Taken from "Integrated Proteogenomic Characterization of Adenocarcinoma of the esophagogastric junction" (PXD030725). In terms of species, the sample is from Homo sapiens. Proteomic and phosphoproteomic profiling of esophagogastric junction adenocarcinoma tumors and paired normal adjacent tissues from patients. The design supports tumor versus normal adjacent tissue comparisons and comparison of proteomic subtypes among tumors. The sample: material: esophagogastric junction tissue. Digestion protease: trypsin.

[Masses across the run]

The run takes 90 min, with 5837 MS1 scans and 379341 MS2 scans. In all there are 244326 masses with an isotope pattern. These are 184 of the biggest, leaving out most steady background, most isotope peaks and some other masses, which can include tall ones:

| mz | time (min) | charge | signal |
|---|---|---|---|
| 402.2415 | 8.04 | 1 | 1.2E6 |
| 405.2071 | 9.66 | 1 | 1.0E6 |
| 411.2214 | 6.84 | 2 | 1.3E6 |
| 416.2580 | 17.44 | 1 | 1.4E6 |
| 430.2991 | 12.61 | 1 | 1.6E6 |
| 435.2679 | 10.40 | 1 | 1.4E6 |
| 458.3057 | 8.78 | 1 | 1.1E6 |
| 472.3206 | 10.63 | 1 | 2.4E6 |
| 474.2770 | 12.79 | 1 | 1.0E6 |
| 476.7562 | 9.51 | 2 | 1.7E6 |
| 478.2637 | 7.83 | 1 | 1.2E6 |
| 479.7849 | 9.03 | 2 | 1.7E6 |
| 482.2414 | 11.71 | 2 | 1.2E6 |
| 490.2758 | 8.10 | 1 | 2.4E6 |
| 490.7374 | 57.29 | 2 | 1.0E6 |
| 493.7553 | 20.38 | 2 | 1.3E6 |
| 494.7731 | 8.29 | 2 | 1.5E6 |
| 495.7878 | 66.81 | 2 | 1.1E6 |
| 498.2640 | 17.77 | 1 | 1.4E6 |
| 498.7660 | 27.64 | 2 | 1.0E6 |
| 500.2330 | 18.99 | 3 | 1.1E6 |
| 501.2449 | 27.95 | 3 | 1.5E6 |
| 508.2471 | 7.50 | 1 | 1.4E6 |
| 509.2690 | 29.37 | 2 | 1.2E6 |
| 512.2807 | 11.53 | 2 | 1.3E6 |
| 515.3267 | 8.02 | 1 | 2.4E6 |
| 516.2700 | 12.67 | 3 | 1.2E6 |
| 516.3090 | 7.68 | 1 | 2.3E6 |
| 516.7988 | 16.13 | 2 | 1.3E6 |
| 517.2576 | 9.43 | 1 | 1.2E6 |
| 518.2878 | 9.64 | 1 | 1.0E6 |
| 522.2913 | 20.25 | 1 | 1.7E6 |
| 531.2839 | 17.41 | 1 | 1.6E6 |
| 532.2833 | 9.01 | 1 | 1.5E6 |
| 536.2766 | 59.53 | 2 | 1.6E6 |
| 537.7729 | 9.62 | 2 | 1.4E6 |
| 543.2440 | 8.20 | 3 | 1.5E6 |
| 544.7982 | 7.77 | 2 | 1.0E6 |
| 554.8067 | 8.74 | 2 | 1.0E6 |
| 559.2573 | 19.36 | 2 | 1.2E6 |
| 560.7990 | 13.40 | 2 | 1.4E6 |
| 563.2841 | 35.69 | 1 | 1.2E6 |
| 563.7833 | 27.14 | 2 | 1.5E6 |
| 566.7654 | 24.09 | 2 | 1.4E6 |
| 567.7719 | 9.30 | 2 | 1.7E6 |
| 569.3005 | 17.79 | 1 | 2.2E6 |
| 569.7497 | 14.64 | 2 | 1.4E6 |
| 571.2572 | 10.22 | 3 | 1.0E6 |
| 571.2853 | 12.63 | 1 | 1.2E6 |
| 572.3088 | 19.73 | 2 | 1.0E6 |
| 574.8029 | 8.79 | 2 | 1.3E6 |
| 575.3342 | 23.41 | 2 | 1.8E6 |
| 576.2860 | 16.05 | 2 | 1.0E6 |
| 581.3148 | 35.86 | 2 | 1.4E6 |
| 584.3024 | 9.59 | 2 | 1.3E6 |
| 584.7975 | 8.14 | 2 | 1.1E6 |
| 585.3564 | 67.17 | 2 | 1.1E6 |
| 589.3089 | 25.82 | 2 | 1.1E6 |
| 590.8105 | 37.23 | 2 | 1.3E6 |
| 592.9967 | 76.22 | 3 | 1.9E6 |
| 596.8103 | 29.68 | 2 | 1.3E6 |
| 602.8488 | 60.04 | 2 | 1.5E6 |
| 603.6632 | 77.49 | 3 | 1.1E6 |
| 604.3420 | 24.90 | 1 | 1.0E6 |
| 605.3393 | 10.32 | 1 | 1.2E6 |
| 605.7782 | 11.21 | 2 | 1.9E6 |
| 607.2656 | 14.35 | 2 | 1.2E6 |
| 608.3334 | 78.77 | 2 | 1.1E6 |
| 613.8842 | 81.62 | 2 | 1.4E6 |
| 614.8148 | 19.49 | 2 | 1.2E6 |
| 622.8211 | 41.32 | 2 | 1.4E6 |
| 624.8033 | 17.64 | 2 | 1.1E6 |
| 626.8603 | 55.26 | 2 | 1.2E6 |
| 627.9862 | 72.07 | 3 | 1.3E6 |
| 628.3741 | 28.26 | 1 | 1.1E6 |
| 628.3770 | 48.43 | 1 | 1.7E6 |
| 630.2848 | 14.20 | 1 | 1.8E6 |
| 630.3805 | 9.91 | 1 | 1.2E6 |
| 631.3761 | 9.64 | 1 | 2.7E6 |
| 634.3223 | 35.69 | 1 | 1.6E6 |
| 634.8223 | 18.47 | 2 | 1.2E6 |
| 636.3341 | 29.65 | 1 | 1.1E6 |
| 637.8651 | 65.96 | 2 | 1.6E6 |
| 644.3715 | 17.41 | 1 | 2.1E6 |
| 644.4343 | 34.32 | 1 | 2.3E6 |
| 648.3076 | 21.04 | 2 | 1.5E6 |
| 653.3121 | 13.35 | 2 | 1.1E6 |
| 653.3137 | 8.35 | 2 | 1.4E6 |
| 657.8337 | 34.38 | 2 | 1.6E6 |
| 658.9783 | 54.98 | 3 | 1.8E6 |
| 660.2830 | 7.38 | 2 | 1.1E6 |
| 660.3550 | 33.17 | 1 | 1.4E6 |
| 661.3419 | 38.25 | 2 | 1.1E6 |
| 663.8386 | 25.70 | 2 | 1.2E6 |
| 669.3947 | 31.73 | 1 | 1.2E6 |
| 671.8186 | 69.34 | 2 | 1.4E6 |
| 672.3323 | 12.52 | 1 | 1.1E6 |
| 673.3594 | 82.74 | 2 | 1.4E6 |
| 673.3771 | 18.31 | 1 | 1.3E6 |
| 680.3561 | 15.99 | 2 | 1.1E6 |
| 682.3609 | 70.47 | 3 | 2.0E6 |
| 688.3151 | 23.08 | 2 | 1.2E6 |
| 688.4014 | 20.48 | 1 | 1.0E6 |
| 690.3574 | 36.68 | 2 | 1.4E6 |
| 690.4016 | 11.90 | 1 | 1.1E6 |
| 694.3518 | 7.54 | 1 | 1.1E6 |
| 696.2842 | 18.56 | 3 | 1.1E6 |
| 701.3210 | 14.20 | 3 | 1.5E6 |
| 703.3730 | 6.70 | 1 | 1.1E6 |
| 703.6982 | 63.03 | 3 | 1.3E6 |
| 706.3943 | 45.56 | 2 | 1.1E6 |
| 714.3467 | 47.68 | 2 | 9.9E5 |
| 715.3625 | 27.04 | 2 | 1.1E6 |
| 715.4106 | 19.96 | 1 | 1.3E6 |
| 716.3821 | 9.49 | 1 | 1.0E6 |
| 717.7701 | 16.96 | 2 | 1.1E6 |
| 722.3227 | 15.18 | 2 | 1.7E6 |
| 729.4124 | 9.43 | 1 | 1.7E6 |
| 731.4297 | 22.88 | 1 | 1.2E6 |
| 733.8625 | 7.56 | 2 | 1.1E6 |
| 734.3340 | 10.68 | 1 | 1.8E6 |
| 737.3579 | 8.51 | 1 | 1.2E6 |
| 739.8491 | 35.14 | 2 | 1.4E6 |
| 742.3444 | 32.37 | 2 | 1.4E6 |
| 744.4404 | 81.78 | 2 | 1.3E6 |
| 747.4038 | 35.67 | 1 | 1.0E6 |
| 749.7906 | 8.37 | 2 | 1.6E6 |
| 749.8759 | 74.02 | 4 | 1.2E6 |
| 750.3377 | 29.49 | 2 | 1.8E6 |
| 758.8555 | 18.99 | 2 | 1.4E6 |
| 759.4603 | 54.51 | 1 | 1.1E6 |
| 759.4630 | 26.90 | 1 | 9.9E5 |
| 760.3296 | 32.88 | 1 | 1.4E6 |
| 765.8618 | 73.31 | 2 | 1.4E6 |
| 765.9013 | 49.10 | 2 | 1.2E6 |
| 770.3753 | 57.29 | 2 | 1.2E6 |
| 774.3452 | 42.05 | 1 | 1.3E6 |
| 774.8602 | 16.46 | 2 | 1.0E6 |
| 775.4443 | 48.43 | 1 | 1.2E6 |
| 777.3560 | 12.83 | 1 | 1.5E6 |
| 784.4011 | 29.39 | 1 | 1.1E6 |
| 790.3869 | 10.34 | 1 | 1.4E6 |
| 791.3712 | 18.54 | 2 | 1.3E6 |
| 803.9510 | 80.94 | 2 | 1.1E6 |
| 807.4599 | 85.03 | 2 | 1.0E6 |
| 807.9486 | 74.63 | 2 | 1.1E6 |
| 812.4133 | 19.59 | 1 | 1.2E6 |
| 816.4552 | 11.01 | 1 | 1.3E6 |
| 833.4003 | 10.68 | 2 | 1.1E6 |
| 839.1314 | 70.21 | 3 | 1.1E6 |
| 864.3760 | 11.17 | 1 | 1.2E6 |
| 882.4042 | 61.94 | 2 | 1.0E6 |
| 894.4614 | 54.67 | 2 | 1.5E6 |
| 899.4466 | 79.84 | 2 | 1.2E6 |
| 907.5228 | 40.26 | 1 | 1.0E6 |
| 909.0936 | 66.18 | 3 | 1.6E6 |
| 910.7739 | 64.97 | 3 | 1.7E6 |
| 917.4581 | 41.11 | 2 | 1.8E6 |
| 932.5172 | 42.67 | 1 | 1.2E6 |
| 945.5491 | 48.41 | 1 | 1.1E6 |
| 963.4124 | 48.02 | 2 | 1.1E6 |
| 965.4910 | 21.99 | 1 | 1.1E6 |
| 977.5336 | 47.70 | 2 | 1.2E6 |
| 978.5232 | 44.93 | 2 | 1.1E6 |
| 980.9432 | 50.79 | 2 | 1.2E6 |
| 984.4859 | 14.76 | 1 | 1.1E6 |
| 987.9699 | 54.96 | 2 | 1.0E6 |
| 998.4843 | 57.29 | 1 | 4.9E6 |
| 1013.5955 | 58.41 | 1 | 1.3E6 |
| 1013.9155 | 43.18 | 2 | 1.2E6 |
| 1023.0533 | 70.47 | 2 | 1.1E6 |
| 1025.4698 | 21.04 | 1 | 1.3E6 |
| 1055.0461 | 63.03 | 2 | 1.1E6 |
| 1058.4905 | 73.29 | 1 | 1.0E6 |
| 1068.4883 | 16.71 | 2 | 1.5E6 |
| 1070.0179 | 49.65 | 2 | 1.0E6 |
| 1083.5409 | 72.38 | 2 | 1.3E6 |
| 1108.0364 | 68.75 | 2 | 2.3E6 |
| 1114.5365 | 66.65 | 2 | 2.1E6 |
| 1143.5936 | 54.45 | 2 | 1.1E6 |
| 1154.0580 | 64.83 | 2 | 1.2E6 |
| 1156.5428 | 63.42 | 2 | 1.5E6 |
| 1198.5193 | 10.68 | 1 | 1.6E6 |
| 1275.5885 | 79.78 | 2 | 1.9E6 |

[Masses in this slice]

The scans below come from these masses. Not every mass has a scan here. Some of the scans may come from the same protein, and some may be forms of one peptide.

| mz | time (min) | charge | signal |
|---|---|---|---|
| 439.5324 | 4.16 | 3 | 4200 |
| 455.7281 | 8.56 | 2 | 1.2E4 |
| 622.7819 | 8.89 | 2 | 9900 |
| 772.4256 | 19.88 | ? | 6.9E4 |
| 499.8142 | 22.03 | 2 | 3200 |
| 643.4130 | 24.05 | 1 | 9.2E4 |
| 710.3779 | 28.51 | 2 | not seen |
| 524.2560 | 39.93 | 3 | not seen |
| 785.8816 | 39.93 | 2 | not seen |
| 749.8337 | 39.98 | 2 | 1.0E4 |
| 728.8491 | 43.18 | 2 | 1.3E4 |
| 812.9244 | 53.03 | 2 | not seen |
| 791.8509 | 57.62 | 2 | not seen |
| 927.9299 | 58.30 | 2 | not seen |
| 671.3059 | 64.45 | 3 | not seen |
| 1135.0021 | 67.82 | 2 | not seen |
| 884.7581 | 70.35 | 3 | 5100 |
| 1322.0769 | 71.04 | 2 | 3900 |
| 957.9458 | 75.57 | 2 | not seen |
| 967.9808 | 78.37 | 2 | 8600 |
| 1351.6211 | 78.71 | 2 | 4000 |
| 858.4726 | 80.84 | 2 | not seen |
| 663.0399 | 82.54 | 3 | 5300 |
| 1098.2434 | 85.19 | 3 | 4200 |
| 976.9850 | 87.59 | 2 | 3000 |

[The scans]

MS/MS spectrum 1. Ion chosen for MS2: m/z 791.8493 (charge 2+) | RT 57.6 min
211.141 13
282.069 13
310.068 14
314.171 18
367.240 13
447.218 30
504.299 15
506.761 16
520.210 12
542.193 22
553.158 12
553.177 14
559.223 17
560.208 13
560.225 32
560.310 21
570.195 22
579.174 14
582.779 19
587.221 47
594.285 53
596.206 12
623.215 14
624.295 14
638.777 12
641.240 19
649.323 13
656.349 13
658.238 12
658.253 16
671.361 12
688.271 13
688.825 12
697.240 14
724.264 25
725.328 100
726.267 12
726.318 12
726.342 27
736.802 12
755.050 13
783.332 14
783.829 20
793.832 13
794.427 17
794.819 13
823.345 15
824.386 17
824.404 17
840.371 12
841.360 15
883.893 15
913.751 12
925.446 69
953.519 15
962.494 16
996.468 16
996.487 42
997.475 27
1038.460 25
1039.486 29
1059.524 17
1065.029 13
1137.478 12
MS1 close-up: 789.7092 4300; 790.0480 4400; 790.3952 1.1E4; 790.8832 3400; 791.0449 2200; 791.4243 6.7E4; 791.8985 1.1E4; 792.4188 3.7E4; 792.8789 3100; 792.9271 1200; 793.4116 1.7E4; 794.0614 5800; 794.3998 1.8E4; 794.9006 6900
Peak annotations: 447.218 (y4); 594.285 (y5 +F); 725.328 (y6 +M); 824.404 (y7 +V); 925.446 (y8 +T); 996.487 (y9 +A); 587.221 (b5); 658.253 (b6 +A); 582.779 (y10-H2O++); 570.195 (b5-NH3); 641.240 (b6-NH3); 840.371 (b8-H2O); 841.360 (b8-NH3); 559.223 (a5); 783.332 (p-NH3++); 783.829 (p-NH3++ iso1)
Sequences that fit:
  GNDNWATVMFN(deam)GQK (0.55)
Protein: Neutrophil cytosol factor 2 (NCF2, P19878), if the peptide is right

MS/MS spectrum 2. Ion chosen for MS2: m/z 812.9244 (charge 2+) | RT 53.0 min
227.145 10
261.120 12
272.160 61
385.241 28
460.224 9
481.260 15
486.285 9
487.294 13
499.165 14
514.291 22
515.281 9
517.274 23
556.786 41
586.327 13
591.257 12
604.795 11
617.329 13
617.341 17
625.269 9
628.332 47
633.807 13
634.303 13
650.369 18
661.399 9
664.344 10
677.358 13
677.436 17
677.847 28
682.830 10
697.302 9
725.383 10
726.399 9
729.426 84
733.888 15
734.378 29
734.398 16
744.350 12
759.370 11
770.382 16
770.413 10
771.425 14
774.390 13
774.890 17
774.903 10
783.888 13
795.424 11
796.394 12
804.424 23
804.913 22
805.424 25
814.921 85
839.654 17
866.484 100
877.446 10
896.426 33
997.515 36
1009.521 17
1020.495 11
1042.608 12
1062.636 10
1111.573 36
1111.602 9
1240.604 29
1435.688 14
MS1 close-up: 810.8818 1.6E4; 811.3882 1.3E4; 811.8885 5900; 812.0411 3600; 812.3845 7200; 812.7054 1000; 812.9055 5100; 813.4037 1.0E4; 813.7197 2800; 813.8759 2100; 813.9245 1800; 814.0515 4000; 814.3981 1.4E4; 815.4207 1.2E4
Peak annotations: 487.294 (y4); 729.426 (y6 +IE); 866.484 (y7 +H); 997.515 (y8 +M); 1111.573 (y9 +N); 1240.604 (y10 +E); 677.358 (y11++ +L); 733.888 (y12++ +L); 272.160 (b3 +SAL); 385.241 (b4 +L); 514.291 (b5 +E); 628.332 (b6 +N); 759.370 (b7 +M); 896.426 (b8 +H); 1009.521 (b9 +I); 633.807 (b11++ +EQ); 725.383 (y12-NH3++); 804.424 (p-NH3++); 634.303 (b11++ iso1)
Sequences that fit:
  SALLENMHIEQLAR (0.99)
Protein: Nuclear receptor coactivator 7 (NCOA7, Q8NI08)

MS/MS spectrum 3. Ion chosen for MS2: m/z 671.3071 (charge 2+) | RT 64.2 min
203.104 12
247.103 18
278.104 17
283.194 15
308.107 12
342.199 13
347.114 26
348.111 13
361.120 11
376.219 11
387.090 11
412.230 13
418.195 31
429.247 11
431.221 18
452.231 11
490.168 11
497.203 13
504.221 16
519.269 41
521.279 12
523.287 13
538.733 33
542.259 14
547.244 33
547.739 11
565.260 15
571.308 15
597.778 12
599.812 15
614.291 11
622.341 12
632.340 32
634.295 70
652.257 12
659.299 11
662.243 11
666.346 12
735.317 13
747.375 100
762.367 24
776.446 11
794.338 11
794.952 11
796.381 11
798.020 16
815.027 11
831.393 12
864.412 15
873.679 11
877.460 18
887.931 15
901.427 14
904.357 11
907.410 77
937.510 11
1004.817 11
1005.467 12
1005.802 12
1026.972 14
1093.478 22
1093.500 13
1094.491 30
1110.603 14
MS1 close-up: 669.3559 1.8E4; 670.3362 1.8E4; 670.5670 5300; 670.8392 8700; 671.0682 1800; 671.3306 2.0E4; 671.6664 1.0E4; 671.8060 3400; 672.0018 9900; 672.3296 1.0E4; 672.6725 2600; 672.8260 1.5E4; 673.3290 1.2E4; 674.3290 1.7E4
Peak annotations: 519.269 (y4); 634.295 (y5 +D); 747.375 (y6 +L); 907.410 (y7 +C(cam)); 1093.500 (y8 +W); 547.244 (y8++); 597.778 (y9++ +T); 538.733 (y8-NH3++)
Sequences that fit:
  FTWC(cam)LDAC(cam)IR (0.99)
Protein: Negative elongation factor B (NELFB, Q8WX92)

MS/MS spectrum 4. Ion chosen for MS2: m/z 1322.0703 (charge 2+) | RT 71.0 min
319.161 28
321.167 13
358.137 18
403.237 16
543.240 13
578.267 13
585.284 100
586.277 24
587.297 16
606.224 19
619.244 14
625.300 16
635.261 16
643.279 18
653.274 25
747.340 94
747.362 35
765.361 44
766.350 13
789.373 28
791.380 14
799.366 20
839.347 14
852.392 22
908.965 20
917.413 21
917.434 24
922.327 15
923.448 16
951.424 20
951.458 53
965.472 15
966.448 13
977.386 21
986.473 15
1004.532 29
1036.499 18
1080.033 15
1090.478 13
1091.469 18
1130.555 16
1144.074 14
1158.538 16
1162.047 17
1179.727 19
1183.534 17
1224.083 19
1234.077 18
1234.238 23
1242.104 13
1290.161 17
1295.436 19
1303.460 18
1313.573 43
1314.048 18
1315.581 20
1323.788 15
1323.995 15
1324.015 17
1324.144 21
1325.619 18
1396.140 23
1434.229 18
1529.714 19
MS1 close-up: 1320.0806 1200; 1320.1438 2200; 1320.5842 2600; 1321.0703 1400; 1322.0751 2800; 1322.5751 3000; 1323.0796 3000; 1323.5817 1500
Peak annotations: 585.284 (y5); 789.373 (y7 +GF); 917.434 (y8 +Q); 1183.534 (y20++); 765.361 (b6); 951.424 (b7 +W); 586.277 (y11-NH3++); 635.261 (b5-NH3); 747.340 (b6-H2O); 1313.573 (p-NH3++); 358.137 (int. GDQG)
Sequences that fit:
  NYC(cam)LTLWC(cam)ENTVGDQGFPDEPK (0.90)
Protein: Neutrophil cytosol factor 2 (NCF2, P19878)

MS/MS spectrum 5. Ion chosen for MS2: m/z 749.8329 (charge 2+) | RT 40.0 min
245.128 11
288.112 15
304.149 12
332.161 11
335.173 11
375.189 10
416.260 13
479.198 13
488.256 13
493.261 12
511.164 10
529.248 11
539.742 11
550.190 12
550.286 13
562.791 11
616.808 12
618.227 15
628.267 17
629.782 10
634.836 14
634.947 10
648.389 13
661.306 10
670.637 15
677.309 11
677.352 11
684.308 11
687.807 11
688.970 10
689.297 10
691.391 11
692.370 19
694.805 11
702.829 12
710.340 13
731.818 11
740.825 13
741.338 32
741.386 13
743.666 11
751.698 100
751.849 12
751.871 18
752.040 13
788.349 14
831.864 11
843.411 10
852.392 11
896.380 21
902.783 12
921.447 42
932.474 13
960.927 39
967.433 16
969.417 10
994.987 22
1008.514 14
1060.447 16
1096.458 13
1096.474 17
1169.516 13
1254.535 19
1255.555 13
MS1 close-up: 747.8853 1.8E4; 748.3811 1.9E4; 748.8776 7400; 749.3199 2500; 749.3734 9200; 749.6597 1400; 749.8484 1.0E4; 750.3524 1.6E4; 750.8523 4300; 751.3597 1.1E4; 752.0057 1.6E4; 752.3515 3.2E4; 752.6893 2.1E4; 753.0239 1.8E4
Peak annotations: 416.260 (y3 +IQR); 692.370 (y5 +EF); 852.392 (y6 +C(cam)); 967.433 (y7 +D); 1096.474 (y8 +E); 1254.535 (y10 +SA); 684.308 (y11++ +I); 245.128 (b2 +MI); 332.161 (b3 +S); 539.742 (y8-H2O++); 740.825 (p-H2O++); 741.338 (p-NH3++)
Sequences that fit:
  MISAEDC(cam)EFIQR (0.99)
Protein: V-type proton ATPase subunit H (ATP6V1H, Q9UI12)

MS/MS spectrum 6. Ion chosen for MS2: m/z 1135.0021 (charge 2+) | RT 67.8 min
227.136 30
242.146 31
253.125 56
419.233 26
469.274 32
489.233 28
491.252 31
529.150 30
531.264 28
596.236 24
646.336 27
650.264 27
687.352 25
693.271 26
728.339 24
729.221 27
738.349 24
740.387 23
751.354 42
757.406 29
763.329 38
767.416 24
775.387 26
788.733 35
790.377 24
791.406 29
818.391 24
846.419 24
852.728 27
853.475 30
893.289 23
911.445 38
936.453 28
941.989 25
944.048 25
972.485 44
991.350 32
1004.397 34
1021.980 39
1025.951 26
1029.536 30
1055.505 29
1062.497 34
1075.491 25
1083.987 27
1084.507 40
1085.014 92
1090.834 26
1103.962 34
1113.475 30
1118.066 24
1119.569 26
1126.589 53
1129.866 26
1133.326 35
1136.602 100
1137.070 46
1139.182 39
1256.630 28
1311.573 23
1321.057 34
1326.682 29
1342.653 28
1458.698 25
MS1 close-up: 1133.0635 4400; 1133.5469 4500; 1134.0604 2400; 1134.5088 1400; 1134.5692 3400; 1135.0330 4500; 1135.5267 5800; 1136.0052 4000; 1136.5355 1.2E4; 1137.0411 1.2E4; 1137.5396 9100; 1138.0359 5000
Peak annotations: 253.125 (y2 +PH); 751.354 (y6); 650.264 (b5); 846.419 (y7-H2O)
Sequences that fit:
  FSDHYYGTGETFLYTFSPH (0.40)
Protein: Nuclear receptor coactivator 7 (NCOA7, Q8NI08), if the peptide is right

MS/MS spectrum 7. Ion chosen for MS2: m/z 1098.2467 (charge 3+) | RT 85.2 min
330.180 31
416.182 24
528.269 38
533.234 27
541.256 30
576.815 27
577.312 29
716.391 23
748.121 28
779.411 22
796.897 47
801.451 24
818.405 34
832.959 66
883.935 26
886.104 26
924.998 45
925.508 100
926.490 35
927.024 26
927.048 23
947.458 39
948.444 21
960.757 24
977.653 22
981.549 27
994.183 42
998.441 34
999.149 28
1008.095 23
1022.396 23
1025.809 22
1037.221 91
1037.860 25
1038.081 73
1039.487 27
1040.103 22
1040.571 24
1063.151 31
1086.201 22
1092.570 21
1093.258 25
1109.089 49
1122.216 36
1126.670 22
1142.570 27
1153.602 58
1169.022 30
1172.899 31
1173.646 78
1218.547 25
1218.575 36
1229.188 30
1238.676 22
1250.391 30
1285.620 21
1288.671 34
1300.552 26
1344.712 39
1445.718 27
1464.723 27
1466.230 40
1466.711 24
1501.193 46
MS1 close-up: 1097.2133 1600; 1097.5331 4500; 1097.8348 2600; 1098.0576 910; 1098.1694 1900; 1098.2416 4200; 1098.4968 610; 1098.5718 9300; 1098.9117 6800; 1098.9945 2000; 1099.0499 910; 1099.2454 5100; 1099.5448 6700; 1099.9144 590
Peak annotations: 576.815 (y10++); 832.959 (y15++); 924.998 (y17++ +PS); 981.549 (y18++ +L); 1038.081 (y19++ +L); 1173.646 (y22++ +N(deam)GV); 1288.671 (y24++ +TE); 818.405 (b7); 947.458 (b8 +E); 1218.575 (b11 +N(deam)GV); 1092.570 (p-NH3+++); 533.234 (int. EQFQ); 577.312 (y10++ iso1)
Sequences that fit:
  AIEQFQTEN(deam)GVLLPSLQSALPFLDLHGTPR (0.75)
Protein: Negative elongation factor B (NELFB, Q8WX92), if the peptide is right

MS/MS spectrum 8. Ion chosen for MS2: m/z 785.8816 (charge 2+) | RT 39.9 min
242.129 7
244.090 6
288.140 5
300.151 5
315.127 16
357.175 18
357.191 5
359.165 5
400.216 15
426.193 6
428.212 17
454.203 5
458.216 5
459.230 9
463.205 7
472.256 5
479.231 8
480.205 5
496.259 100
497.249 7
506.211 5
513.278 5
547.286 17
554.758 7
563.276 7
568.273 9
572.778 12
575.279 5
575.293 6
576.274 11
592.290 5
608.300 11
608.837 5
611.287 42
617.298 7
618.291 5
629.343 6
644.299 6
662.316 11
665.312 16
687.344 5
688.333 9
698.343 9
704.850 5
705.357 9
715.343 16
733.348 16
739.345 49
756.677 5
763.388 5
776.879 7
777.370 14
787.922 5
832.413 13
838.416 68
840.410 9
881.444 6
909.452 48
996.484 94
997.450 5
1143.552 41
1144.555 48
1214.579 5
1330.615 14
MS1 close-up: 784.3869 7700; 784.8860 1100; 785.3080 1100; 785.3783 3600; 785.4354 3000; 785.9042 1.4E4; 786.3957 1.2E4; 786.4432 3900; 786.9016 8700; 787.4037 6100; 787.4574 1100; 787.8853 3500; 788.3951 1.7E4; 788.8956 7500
Peak annotations: 496.259 (y4); 611.287 (y5 +D); 739.345 (y6 +Q); 838.416 (y7 +V); 909.452 (y8 +A); 996.484 (y9 +S); 1143.552 (y10 +F); 1214.579 (y11 +A); 665.312 (y12++ +D); 357.175 (b4); 428.212 (b5 +A); 575.279 (b6 +F); 662.316 (b7 +S); 733.348 (b8 +A); 832.413 (b9 +V); 479.231 (y4-NH3); 563.276 (y10-H2O++); 644.299 (b7-H2O); 715.343 (b8-H2O); 400.216 (a5); 547.286 (a6); 705.357 (a8); 776.879 (p-H2O++); 777.370 (p-NH3++); 244.090 (int. QD); 1144.555 (y10 iso1)
Sequences that fit:
  GALDAFSAVQDPHSR (0.99)
Protein: Neutrophil cytosol factor 2 (NCF2, P19878)

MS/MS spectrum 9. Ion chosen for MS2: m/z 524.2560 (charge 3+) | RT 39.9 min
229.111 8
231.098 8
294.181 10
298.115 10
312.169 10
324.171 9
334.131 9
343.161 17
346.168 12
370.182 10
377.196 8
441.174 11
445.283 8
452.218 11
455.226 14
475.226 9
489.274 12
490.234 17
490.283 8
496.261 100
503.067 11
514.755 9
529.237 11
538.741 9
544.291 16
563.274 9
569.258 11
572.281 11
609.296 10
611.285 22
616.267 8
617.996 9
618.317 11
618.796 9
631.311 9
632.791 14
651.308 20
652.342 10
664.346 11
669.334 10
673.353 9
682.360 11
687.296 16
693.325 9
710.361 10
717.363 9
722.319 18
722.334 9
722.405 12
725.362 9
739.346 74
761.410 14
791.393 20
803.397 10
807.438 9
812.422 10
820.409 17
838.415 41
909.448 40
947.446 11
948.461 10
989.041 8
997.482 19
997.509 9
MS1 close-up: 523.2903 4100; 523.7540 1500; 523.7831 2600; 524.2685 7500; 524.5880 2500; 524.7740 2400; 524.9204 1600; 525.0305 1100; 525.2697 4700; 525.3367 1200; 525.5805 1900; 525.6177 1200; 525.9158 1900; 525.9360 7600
Same neutral mass as scan 8, in a different charge state and at about the same time. Shared peaks include scan 8's y4, y5, y6, y7 and y8.
Peak annotations: 496.261 (y4); 611.285 (y5 +D); 739.346 (y6 +Q); 370.182 (y6++); 838.415 (y7 +V); 909.448 (y8 +A); 455.226 (y8++); 572.281 (y10++ +FS); 722.319 (y6-NH3); 820.409 (y7-H2O); 490.234 (y9-NH3++); 563.274 (y10-H2O++); 343.161 (int. VQD)
Sequences that fit:
  GALDAFSAVQDPHSR (0.90)
Protein: Neutrophil cytosol factor 2 (NCF2, P19878)

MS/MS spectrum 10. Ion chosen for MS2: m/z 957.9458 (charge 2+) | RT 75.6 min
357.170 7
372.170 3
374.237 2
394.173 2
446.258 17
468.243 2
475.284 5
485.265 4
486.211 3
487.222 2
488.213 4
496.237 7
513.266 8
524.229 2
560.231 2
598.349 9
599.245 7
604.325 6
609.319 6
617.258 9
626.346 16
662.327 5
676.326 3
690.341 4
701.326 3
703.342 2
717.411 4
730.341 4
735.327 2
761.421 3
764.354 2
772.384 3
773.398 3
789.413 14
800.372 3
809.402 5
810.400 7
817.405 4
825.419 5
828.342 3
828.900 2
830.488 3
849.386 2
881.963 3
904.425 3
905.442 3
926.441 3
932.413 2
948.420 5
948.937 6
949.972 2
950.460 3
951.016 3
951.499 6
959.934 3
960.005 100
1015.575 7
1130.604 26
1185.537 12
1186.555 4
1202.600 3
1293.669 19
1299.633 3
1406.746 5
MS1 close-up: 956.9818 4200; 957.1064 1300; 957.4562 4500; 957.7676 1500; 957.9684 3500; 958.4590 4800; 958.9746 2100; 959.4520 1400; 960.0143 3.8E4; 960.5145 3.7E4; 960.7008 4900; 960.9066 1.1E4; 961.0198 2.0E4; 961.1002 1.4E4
Peak annotations: 446.258 (y4); 662.327 (y6 +SE); 809.402 (y7 +F); 1185.537 (y10 +DNF); 828.900 (y14++); 372.170 (b3 +EEL); 486.211 (b4 +N); 617.258 (b5 +M); 730.341 (b6 +I); 599.245 (b5-H2O); 828.342 (b7-NH3); 948.937 (p-H2O++)
Sequences that fit:
  EELNMIDNFFSEPTTK (0.99)
Protein: Nuclear receptor coactivator 7 (NCOA7, Q8NI08)

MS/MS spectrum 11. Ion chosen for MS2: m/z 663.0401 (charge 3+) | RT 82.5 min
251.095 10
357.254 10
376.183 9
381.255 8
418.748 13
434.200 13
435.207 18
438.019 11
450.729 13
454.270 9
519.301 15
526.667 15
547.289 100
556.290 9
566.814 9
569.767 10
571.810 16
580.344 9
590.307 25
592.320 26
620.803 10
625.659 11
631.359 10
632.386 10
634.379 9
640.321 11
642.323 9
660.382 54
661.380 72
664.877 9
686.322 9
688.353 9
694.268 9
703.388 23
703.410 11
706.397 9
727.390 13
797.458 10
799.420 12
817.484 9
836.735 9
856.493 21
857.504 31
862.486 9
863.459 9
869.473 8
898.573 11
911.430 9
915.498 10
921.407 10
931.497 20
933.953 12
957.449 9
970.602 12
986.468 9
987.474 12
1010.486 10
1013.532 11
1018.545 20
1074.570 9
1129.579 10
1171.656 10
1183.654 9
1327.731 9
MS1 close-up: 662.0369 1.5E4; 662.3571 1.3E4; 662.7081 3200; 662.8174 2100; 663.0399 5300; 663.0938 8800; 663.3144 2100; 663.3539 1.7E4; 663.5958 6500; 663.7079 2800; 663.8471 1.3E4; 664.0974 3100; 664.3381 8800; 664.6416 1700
Peak annotations: 590.307 (y5); 703.388 (y6 +L); 931.497 (y8 +DI); 1018.545 (y9 +S); 1327.731 (y12 +PVL); 547.289 (b4); 660.382 (b5 +I); 856.493 (b7 +PV); 519.301 (a4)
Sequences that fit:
  RYNIIPVLSDILQESVK (0.99)
Protein: V-type proton ATPase subunit H (ATP6V1H, Q9UI12)

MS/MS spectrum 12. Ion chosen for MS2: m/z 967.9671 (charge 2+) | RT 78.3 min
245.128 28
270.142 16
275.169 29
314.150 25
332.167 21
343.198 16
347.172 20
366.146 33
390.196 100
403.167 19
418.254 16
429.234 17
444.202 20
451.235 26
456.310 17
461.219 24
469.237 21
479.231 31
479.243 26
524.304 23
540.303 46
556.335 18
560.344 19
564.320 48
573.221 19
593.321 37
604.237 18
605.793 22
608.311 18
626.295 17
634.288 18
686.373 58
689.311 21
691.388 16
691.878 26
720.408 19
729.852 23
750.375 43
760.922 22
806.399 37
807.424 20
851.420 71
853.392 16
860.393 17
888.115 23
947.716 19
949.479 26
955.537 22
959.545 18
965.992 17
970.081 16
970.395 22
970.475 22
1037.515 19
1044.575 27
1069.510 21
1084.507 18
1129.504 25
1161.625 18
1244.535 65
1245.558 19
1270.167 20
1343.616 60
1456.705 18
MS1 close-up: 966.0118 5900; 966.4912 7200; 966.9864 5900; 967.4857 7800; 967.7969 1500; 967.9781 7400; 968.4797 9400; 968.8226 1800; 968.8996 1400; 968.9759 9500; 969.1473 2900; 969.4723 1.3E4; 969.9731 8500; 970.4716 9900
Peak annotations: 275.169 (y2 +QK); 390.196 (y3 +D); 750.375 (y6 +FNV); 851.420 (y7 +T); 1129.504 (y9 +DY); 1244.535 (y10 +D); 1343.616 (y11 +V); 1456.705 (y12 +L); 245.128 (b2 +LM); 332.167 (b3 +S); 479.231 (b4 +F); 691.388 (b6 +LV); 806.399 (b7 +D); 1084.507 (b9 +DY); 314.150 (b3-H2O); 461.219 (b4-H2O); 451.235 (a4); 366.146 (int. MSF)
Sequences that fit:
  LMSFLVDDYTFNVDQK (0.98)
Protein: Negative elongation factor B (NELFB, Q8WX92)

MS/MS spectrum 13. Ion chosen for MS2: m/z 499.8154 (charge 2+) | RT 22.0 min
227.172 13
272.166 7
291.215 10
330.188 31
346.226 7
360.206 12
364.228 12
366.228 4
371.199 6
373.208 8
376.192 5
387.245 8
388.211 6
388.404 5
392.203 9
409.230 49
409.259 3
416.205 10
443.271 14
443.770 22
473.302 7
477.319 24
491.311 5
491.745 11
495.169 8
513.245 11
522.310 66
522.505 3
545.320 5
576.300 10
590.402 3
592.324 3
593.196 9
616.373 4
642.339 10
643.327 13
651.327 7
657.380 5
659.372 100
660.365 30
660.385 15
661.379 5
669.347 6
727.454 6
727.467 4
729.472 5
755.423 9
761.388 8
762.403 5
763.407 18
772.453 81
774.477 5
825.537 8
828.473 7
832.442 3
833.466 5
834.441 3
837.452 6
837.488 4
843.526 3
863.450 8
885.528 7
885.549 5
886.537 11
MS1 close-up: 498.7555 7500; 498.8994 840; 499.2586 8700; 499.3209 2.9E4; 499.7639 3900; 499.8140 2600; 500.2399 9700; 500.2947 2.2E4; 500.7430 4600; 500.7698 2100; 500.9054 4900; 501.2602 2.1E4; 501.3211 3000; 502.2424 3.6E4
Peak annotations: 409.230 (y3 +HPR); 522.310 (y4 +L); 659.372 (y5 +H); 330.188 (y5++); 772.453 (y6 +I); 885.549 (y7 +L); 443.271 (y7++); 227.172 (b2 +LL); 477.319 (b4 +IH); 590.402 (b5 +L); 727.467 (b6 +H); 364.228 (b6++); 392.203 (y3-NH3); 642.339 (y5-NH3); 755.423 (y6-NH3); 491.311 (p-NH3++)
Sequences that fit:
  LLIHLHPR (0.99)
Protein: Negative elongation factor B (NELFB, Q8WX92)

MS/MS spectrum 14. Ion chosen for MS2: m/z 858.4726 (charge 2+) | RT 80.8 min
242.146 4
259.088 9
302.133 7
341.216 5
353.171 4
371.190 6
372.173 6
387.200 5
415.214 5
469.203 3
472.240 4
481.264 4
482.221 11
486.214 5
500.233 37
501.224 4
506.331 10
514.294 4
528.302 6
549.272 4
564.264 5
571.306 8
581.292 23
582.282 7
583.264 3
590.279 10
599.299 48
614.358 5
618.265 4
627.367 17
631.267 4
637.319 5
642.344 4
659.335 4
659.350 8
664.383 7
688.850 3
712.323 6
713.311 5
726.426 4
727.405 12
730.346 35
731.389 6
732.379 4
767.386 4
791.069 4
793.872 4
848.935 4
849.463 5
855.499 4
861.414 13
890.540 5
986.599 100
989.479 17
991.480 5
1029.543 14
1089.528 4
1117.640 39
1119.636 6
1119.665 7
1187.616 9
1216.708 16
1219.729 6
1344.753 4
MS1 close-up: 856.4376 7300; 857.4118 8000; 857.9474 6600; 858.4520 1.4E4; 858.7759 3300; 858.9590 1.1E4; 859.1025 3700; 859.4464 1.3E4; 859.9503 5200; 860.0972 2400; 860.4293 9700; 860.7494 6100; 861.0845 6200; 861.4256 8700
Peak annotations: 506.331 (y4); 986.599 (y9); 1117.640 (y10 +M); 1216.708 (y11 +V); 1344.753 (y12 +Q); 259.088 (b2 +EE); 372.173 (b3 +L); 500.233 (b4 +Q); 599.299 (b5 +V); 730.346 (b6 +M); 482.221 (b4-H2O); 581.292 (b5-H2O); 712.323 (b6-H2O); 713.311 (b6-NH3); 472.240 (a4); 571.306 (a5); 849.463 (p-H2O++); 341.216 (int. LQV); 371.190 (int. ELQ)
Sequences that fit:
  EELQVMPGNIVFVLK (0.90)
Protein: Neutrophil cytosol factor 2 (NCF2, P19878)

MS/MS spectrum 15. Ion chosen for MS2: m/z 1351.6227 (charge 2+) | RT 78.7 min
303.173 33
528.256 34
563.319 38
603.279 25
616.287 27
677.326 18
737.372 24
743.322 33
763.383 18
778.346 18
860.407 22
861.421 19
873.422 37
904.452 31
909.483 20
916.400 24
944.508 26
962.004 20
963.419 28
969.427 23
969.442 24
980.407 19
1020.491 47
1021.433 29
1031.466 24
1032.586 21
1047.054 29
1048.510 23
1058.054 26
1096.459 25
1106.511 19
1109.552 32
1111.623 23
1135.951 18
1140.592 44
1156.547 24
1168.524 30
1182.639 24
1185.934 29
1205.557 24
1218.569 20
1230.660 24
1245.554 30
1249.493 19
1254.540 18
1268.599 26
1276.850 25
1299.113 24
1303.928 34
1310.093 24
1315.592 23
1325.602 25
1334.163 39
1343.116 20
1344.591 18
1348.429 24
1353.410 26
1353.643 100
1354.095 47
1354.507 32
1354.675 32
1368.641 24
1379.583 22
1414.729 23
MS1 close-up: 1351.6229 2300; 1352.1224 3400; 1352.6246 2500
Peak annotations: 303.173 (y2 +QR); 563.319 (y4 +FI); 1096.459 (y8); 1254.540 (y10 +SA); 528.256 (b4); 778.346 (b6 +SY); 873.422 (b7-H2O); 1343.116 (p-NH3++)
Sequences that fit:
  VNWQSYLQGQMISAEDC(cam)EFIQR (0.90)
Protein: V-type proton ATPase subunit H (ATP6V1H, Q9UI12)

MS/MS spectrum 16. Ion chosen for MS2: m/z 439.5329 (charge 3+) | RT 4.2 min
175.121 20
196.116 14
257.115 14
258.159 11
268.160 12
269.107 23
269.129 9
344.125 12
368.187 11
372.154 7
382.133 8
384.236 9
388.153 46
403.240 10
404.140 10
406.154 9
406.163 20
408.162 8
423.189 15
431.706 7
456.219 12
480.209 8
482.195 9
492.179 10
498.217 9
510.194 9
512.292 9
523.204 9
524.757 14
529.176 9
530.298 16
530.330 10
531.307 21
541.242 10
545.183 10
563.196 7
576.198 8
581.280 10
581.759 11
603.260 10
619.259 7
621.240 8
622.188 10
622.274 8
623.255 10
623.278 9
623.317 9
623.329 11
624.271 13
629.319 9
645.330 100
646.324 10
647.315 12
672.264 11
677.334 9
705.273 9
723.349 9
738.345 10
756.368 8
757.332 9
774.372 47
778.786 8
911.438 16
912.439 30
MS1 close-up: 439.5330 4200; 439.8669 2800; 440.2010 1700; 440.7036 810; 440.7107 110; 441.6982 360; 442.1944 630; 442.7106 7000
Peak annotations: 175.121 (y1 +R); 530.298 (y4 +QQV); 645.330 (y5 +D); 774.372 (y6 +E); 911.438 (y7 +H); 456.219 (y7++); 524.757 (y8++ +H); 269.107 (b2 +HM); 406.163 (b3 +H); 672.264 (b5 +HE); 384.236 (y3-H2O); 512.292 (y4-H2O); 756.368 (y6-H2O); 581.759 (y9-NH3++); 388.153 (b3-H2O); 382.133 (int. HED); 510.194 (int. HEDQ)
Sequences that fit:
  HMHHEDQQVR (0.99)
Protein: V-type proton ATPase subunit H (ATP6V1H, Q9UI12)

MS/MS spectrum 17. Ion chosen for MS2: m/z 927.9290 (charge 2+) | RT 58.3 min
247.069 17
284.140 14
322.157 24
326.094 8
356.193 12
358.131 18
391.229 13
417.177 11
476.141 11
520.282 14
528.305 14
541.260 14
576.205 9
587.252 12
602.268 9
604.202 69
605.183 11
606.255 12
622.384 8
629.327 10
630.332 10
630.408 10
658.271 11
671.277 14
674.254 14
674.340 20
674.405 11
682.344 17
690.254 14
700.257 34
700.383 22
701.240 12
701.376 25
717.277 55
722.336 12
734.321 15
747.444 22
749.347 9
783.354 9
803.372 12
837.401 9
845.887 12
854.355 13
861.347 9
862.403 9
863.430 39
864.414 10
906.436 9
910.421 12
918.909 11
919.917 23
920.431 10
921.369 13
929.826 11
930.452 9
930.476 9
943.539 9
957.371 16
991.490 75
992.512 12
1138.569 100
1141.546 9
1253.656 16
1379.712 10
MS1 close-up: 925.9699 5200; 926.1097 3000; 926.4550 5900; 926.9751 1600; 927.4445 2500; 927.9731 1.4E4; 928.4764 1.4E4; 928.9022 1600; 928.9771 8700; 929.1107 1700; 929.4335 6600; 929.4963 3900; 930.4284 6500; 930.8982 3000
Peak annotations: 391.229 (y3 +PFK); 629.327 (y5 +TH); 700.383 (y6 +A); 863.430 (y7 +Y); 991.490 (y9 +GA); 1138.569 (y10 +F); 1379.712 (y12 +QI); 247.069 (b2 +DM); 476.141 (b4 +DN); 604.202 (b5 +Q); 717.277 (b6 +I); 921.369 (b8 +FG); 700.257 (b6-NH3); 576.205 (a5); 918.909 (p-H2O++); 356.193 (int. NQI); 358.131 (int. DNQ)
Sequences that fit:
  DMDNQIFGAYATHPFK (0.99)
Protein: Nuclear receptor coactivator 7 (NCOA7, Q8NI08)

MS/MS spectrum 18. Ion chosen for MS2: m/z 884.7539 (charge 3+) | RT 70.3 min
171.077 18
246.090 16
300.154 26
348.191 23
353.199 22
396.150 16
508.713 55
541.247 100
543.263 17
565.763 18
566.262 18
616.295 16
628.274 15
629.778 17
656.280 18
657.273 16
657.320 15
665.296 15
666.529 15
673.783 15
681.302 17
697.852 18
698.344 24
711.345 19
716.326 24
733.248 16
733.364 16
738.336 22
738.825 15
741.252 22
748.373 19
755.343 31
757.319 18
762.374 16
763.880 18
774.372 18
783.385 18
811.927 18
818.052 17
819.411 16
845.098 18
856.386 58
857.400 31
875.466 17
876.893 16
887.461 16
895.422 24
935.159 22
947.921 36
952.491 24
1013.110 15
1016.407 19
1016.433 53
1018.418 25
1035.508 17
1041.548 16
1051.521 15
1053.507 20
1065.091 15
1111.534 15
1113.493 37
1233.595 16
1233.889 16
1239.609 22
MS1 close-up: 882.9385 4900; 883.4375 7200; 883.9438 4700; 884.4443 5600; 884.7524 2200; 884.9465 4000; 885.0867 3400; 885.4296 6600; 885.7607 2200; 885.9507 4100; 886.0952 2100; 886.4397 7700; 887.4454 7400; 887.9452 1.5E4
Peak annotations: 541.247 (y4); 656.280 (y5 +D); 755.343 (y6 +V); 856.386 (y7 +T); 1016.433 (y8 +C(cam)); 508.713 (y8++); 629.778 (y10++ +EI); 947.921 (y16++); 1113.493 (y19++ +MSL); 818.052 (y21+++ +LL); 697.852 (b13++); 762.374 (b14++ +E); 738.336 (y6-NH3); 300.154 (int. GEI)
Sequences that fit:
  AELLMSLHDLDVGEIC(cam)TVDPC(cam)HK (0.90)
Protein: Negative elongation factor B (NELFB, Q8WX92)

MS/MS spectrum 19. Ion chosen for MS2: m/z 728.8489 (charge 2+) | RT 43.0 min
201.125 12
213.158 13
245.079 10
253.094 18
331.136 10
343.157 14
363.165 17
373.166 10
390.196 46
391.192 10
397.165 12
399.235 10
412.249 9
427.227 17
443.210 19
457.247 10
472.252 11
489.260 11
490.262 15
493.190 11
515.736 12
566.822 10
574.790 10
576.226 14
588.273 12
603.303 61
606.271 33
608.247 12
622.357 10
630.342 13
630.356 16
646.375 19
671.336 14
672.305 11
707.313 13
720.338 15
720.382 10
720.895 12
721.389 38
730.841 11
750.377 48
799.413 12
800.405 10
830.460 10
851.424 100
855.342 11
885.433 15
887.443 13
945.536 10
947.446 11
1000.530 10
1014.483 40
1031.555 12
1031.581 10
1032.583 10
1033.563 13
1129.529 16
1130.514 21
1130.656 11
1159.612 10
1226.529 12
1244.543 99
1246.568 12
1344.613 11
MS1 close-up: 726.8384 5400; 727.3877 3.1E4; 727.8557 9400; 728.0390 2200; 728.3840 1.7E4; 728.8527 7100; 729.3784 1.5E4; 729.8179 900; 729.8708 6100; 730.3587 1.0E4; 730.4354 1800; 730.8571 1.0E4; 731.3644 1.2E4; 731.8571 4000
Against scan 12, this peptide measures about 478.24 Da lighter. Recurring here: scan 12's y3, y6, y7, y9 and y10. Shifted by that mass: scan 12's b6 to 213.158 (b2 here), b9 to 606.271 (b5 here).
Peak annotations: 390.196 (y3 +DQK); 489.260 (y4 +V); 603.303 (y5 +N); 750.377 (y6 +F); 851.424 (y7 +T); 1014.483 (y8 +Y); 1129.529 (y9 +D); 1244.543 (y10 +D); 672.305 (y11++ +V); 213.158 (b2 +LV); 443.210 (b4 +DD); 606.271 (b5 +Y); 707.313 (b6 +T); 373.166 (y3-NH3); 1226.529 (y10-H2O); 588.273 (b5-H2O); 720.338 (p-NH3++); 343.157 (int. VDQ); 363.165 (int. TFN); 493.190 (int. VDDY)
Sequences that fit:
  LVDDYTFNVDQK (0.99)
Protein: Negative elongation factor B (NELFB, Q8WX92)

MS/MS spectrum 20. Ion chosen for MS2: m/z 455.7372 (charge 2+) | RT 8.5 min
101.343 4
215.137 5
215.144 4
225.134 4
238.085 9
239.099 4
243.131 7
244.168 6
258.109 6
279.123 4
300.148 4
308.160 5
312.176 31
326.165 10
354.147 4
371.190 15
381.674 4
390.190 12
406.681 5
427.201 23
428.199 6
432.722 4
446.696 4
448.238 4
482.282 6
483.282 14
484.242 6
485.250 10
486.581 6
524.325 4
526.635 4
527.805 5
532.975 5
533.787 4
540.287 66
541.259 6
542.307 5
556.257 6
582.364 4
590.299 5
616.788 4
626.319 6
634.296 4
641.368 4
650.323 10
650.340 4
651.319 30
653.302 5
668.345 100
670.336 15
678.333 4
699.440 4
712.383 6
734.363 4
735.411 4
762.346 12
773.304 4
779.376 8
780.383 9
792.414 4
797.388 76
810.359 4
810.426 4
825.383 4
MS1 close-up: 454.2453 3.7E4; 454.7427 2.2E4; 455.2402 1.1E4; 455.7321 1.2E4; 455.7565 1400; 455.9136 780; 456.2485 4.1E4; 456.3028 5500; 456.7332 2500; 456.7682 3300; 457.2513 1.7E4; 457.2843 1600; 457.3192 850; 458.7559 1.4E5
Peak annotations: 312.176 (y2 +HR); 427.201 (y3 +D); 540.287 (y4 +L); 668.345 (y5 +Q); 797.388 (y6 +E); 243.131 (b2 +LE); 371.190 (b3 +Q); 650.340 (y5-H2O); 651.319 (y5-NH3); 326.165 (y5-NH3++); 779.376 (y6-H2O); 390.190 (y6-H2O++); 215.137 (a2); 258.109 (int. EQ)
Sequences that fit:
  LEQLDHR (0.99)
Protein: Negative elongation factor B (NELFB, Q8WX92)

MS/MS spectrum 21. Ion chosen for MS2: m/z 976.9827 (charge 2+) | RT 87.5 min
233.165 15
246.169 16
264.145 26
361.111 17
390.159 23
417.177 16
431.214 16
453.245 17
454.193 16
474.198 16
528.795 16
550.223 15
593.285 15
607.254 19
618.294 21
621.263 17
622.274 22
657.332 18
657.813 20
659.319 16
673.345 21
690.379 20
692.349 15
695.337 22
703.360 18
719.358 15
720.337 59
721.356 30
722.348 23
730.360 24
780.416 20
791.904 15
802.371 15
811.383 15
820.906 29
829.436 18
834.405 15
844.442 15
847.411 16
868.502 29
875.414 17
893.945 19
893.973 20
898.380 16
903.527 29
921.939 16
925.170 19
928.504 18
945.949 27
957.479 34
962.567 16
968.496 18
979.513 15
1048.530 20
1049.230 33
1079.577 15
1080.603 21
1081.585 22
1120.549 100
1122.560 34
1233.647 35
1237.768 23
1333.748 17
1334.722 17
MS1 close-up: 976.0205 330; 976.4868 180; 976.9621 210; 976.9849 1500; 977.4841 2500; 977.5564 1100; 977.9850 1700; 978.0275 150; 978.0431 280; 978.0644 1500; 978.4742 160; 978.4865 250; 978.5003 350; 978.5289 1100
Peak annotations: 659.319 (y5); 730.360 (y6 +A); 957.479 (y8 +NI); 1120.549 (y9 +Y); 1233.647 (y10 +L); 811.383 (y13++ +C(cam)EV); 621.263 (b5); 720.337 (b6 +V); 802.371 (y13-H2O++); 233.165 (a2)
Sequences that fit:
  LFAC(cam)EVLYNIAFMYAK (0.90)
Protein: Neutrophil cytosol factor 2 (NCF2, P19878)

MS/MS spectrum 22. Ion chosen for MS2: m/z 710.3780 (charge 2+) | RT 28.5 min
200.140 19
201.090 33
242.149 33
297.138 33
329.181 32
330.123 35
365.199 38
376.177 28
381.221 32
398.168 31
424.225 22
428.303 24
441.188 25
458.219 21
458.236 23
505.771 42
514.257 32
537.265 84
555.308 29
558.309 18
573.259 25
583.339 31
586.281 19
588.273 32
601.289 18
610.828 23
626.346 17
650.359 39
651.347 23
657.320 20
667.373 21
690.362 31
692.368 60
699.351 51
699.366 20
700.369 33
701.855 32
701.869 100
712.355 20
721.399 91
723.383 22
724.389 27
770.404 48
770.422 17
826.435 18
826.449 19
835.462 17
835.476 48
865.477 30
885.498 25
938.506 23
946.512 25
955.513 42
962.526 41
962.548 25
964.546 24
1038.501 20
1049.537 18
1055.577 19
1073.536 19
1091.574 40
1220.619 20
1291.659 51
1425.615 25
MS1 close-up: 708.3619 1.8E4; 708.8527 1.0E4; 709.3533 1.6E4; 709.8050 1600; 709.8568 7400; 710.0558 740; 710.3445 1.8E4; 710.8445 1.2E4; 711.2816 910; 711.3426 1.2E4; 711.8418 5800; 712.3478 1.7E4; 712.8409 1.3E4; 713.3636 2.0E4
Peak annotations: 537.265 (y5); 650.359 (y6 +L); 721.399 (y7 +A); 962.526 (y9 +QL); 1091.574 (y10 +E); 1220.619 (y11 +E); 1291.659 (y12 +A); 200.140 (b2 +KA); 329.181 (b3 +E); 458.219 (b4 +E); 586.281 (b5 +Q); 699.366 (b6 +L); 770.404 (b7 +A); 1055.577 (b10 +LAT); 865.477 (b8-H2O); 701.869 (p-NH3++)
Sequences that fit:
  KAEEQLALATSMK (0.99)
Protein: Neutrophil cytosol factor 2 (NCF2, P19878)

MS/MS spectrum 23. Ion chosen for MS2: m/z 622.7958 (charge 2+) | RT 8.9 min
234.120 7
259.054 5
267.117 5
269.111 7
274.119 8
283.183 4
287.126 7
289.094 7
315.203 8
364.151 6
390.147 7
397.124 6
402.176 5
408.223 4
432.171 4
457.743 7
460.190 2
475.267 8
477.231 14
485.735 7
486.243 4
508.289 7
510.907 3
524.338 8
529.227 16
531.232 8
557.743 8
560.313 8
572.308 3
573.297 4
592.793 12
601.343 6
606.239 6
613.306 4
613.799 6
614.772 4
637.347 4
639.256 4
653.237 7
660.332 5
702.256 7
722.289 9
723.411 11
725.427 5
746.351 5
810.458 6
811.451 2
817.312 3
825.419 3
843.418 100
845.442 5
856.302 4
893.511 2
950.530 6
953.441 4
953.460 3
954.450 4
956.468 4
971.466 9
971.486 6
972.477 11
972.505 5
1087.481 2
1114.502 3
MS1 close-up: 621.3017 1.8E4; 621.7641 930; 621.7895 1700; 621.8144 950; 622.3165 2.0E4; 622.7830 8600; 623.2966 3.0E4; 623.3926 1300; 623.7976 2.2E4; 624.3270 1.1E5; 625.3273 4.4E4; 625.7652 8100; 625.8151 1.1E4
Peak annotations: 315.203 (y3 +PAK); 572.308 (y5 +QE); 843.418 (y8 +PSS); 971.486 (y9 +Q); 486.243 (y9++); 274.119 (b2 +LC(cam)); 402.176 (b3 +Q); 825.419 (y8-H2O); 953.460 (y9-H2O); 954.450 (y9-NH3); 477.231 (y9-H2O++); 1114.502 (y10-NH3); 557.743 (y10-NH3++); 613.799 (p-H2O++); 432.171 (int. SSQE); 529.227 (int. PSSQE)
Sequences that fit:
  LC(cam)QPSSQEPAK (0.90)
Protein: Nucleolar pre-ribosomal-associated protein 1 (URB1, O60287)

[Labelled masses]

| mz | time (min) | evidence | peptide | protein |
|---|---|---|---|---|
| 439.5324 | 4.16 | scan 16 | HMHHEDQQVR | ATP6V1H |
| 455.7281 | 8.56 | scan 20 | LEQLDHR | NELFB |
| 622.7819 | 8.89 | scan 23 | LC(cam)QPSSQEPAK | URB1 |
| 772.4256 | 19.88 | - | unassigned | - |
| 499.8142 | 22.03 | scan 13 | LLIHLHPR | NELFB |
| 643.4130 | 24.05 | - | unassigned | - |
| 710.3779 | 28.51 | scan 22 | KAEEQLALATSMK | NCF2 |
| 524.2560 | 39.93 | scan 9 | GALDAFSAVQDPHSR | NCF2 |
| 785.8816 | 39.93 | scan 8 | GALDAFSAVQDPHSR | NCF2 |
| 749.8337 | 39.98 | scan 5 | MISAEDC(cam)EFIQR | ATP6V1H |
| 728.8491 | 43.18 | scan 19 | LVDDYTFNVDQK | NELFB |
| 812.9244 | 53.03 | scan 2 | SALLENMHIEQLAR | NCOA7 |
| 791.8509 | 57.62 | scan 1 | GNDNWATVMFN(deam)GQK (uncertain) | NCF2, if the peptide is right |
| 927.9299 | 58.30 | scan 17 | DMDNQIFGAYATHPFK | NCOA7 |
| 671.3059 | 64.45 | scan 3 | FTWC(cam)LDAC(cam)IR | NELFB |
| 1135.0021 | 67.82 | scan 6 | FSDHYYGTGETFLYTFSPH (only a guess) | NCOA7, if the peptide is right |
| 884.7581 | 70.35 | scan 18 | AELLMSLHDLDVGEIC(cam)TVDPC(cam)HK | NELFB |
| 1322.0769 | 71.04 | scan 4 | NYC(cam)LTLWC(cam)ENTVGDQGFPDEPK | NCF2 |
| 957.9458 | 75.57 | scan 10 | EELNMIDNFFSEPTTK | NCOA7 |
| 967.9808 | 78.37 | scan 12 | LMSFLVDDYTFNVDQK | NELFB |
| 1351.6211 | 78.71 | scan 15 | VNWQSYLQGQMISAEDC(cam)EFIQR | ATP6V1H |
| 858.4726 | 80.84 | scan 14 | EELQVMPGNIVFVLK | NCF2 |
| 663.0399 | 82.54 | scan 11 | RYNIIPVLSDILQESVK | ATP6V1H |
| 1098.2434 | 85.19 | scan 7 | AIEQFQTEN(deam)GVLLPSLQSALPFLDLHGTPR (uncertain) | NELFB, if the peptide is right |
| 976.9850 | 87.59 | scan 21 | LFAC(cam)EVLYNIAFMYAK | NCF2 |

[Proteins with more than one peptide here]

- Scans 2, 10 and 17: 3 peptides of Nuclear receptor coactivator 7 (NCOA7, Q8NI08). These scans cover residues 730-745, 780-793 and 837-852 of its 942 residues. Scan 6 may belong here too.
- Scans 3, 12, 13, 18, 19 and 20: 6 peptides of Negative elongation factor B (NELFB, Q8WX92). These scans cover residues 239-271, 377-392, 507-514 and 548-554 of its 580 residues. Scan 7 may belong here too.
- Scans 4, 8, 9, 14, 21 and 22: 5 peptides of Neutrophil cytosol factor 2 (NCF2, P19878). These scans cover residues 24-38, 118-133, 139-151, 257-271 and 419-440 of its 526 residues. Scan 1 may belong here too.
- Scans 5, 11, 15 and 16: 4 peptides of V-type proton ATPase subunit H (ATP6V1H, Q9UI12). These scans cover residues 31-52, 262-278 and 440-449 of its 483 residues.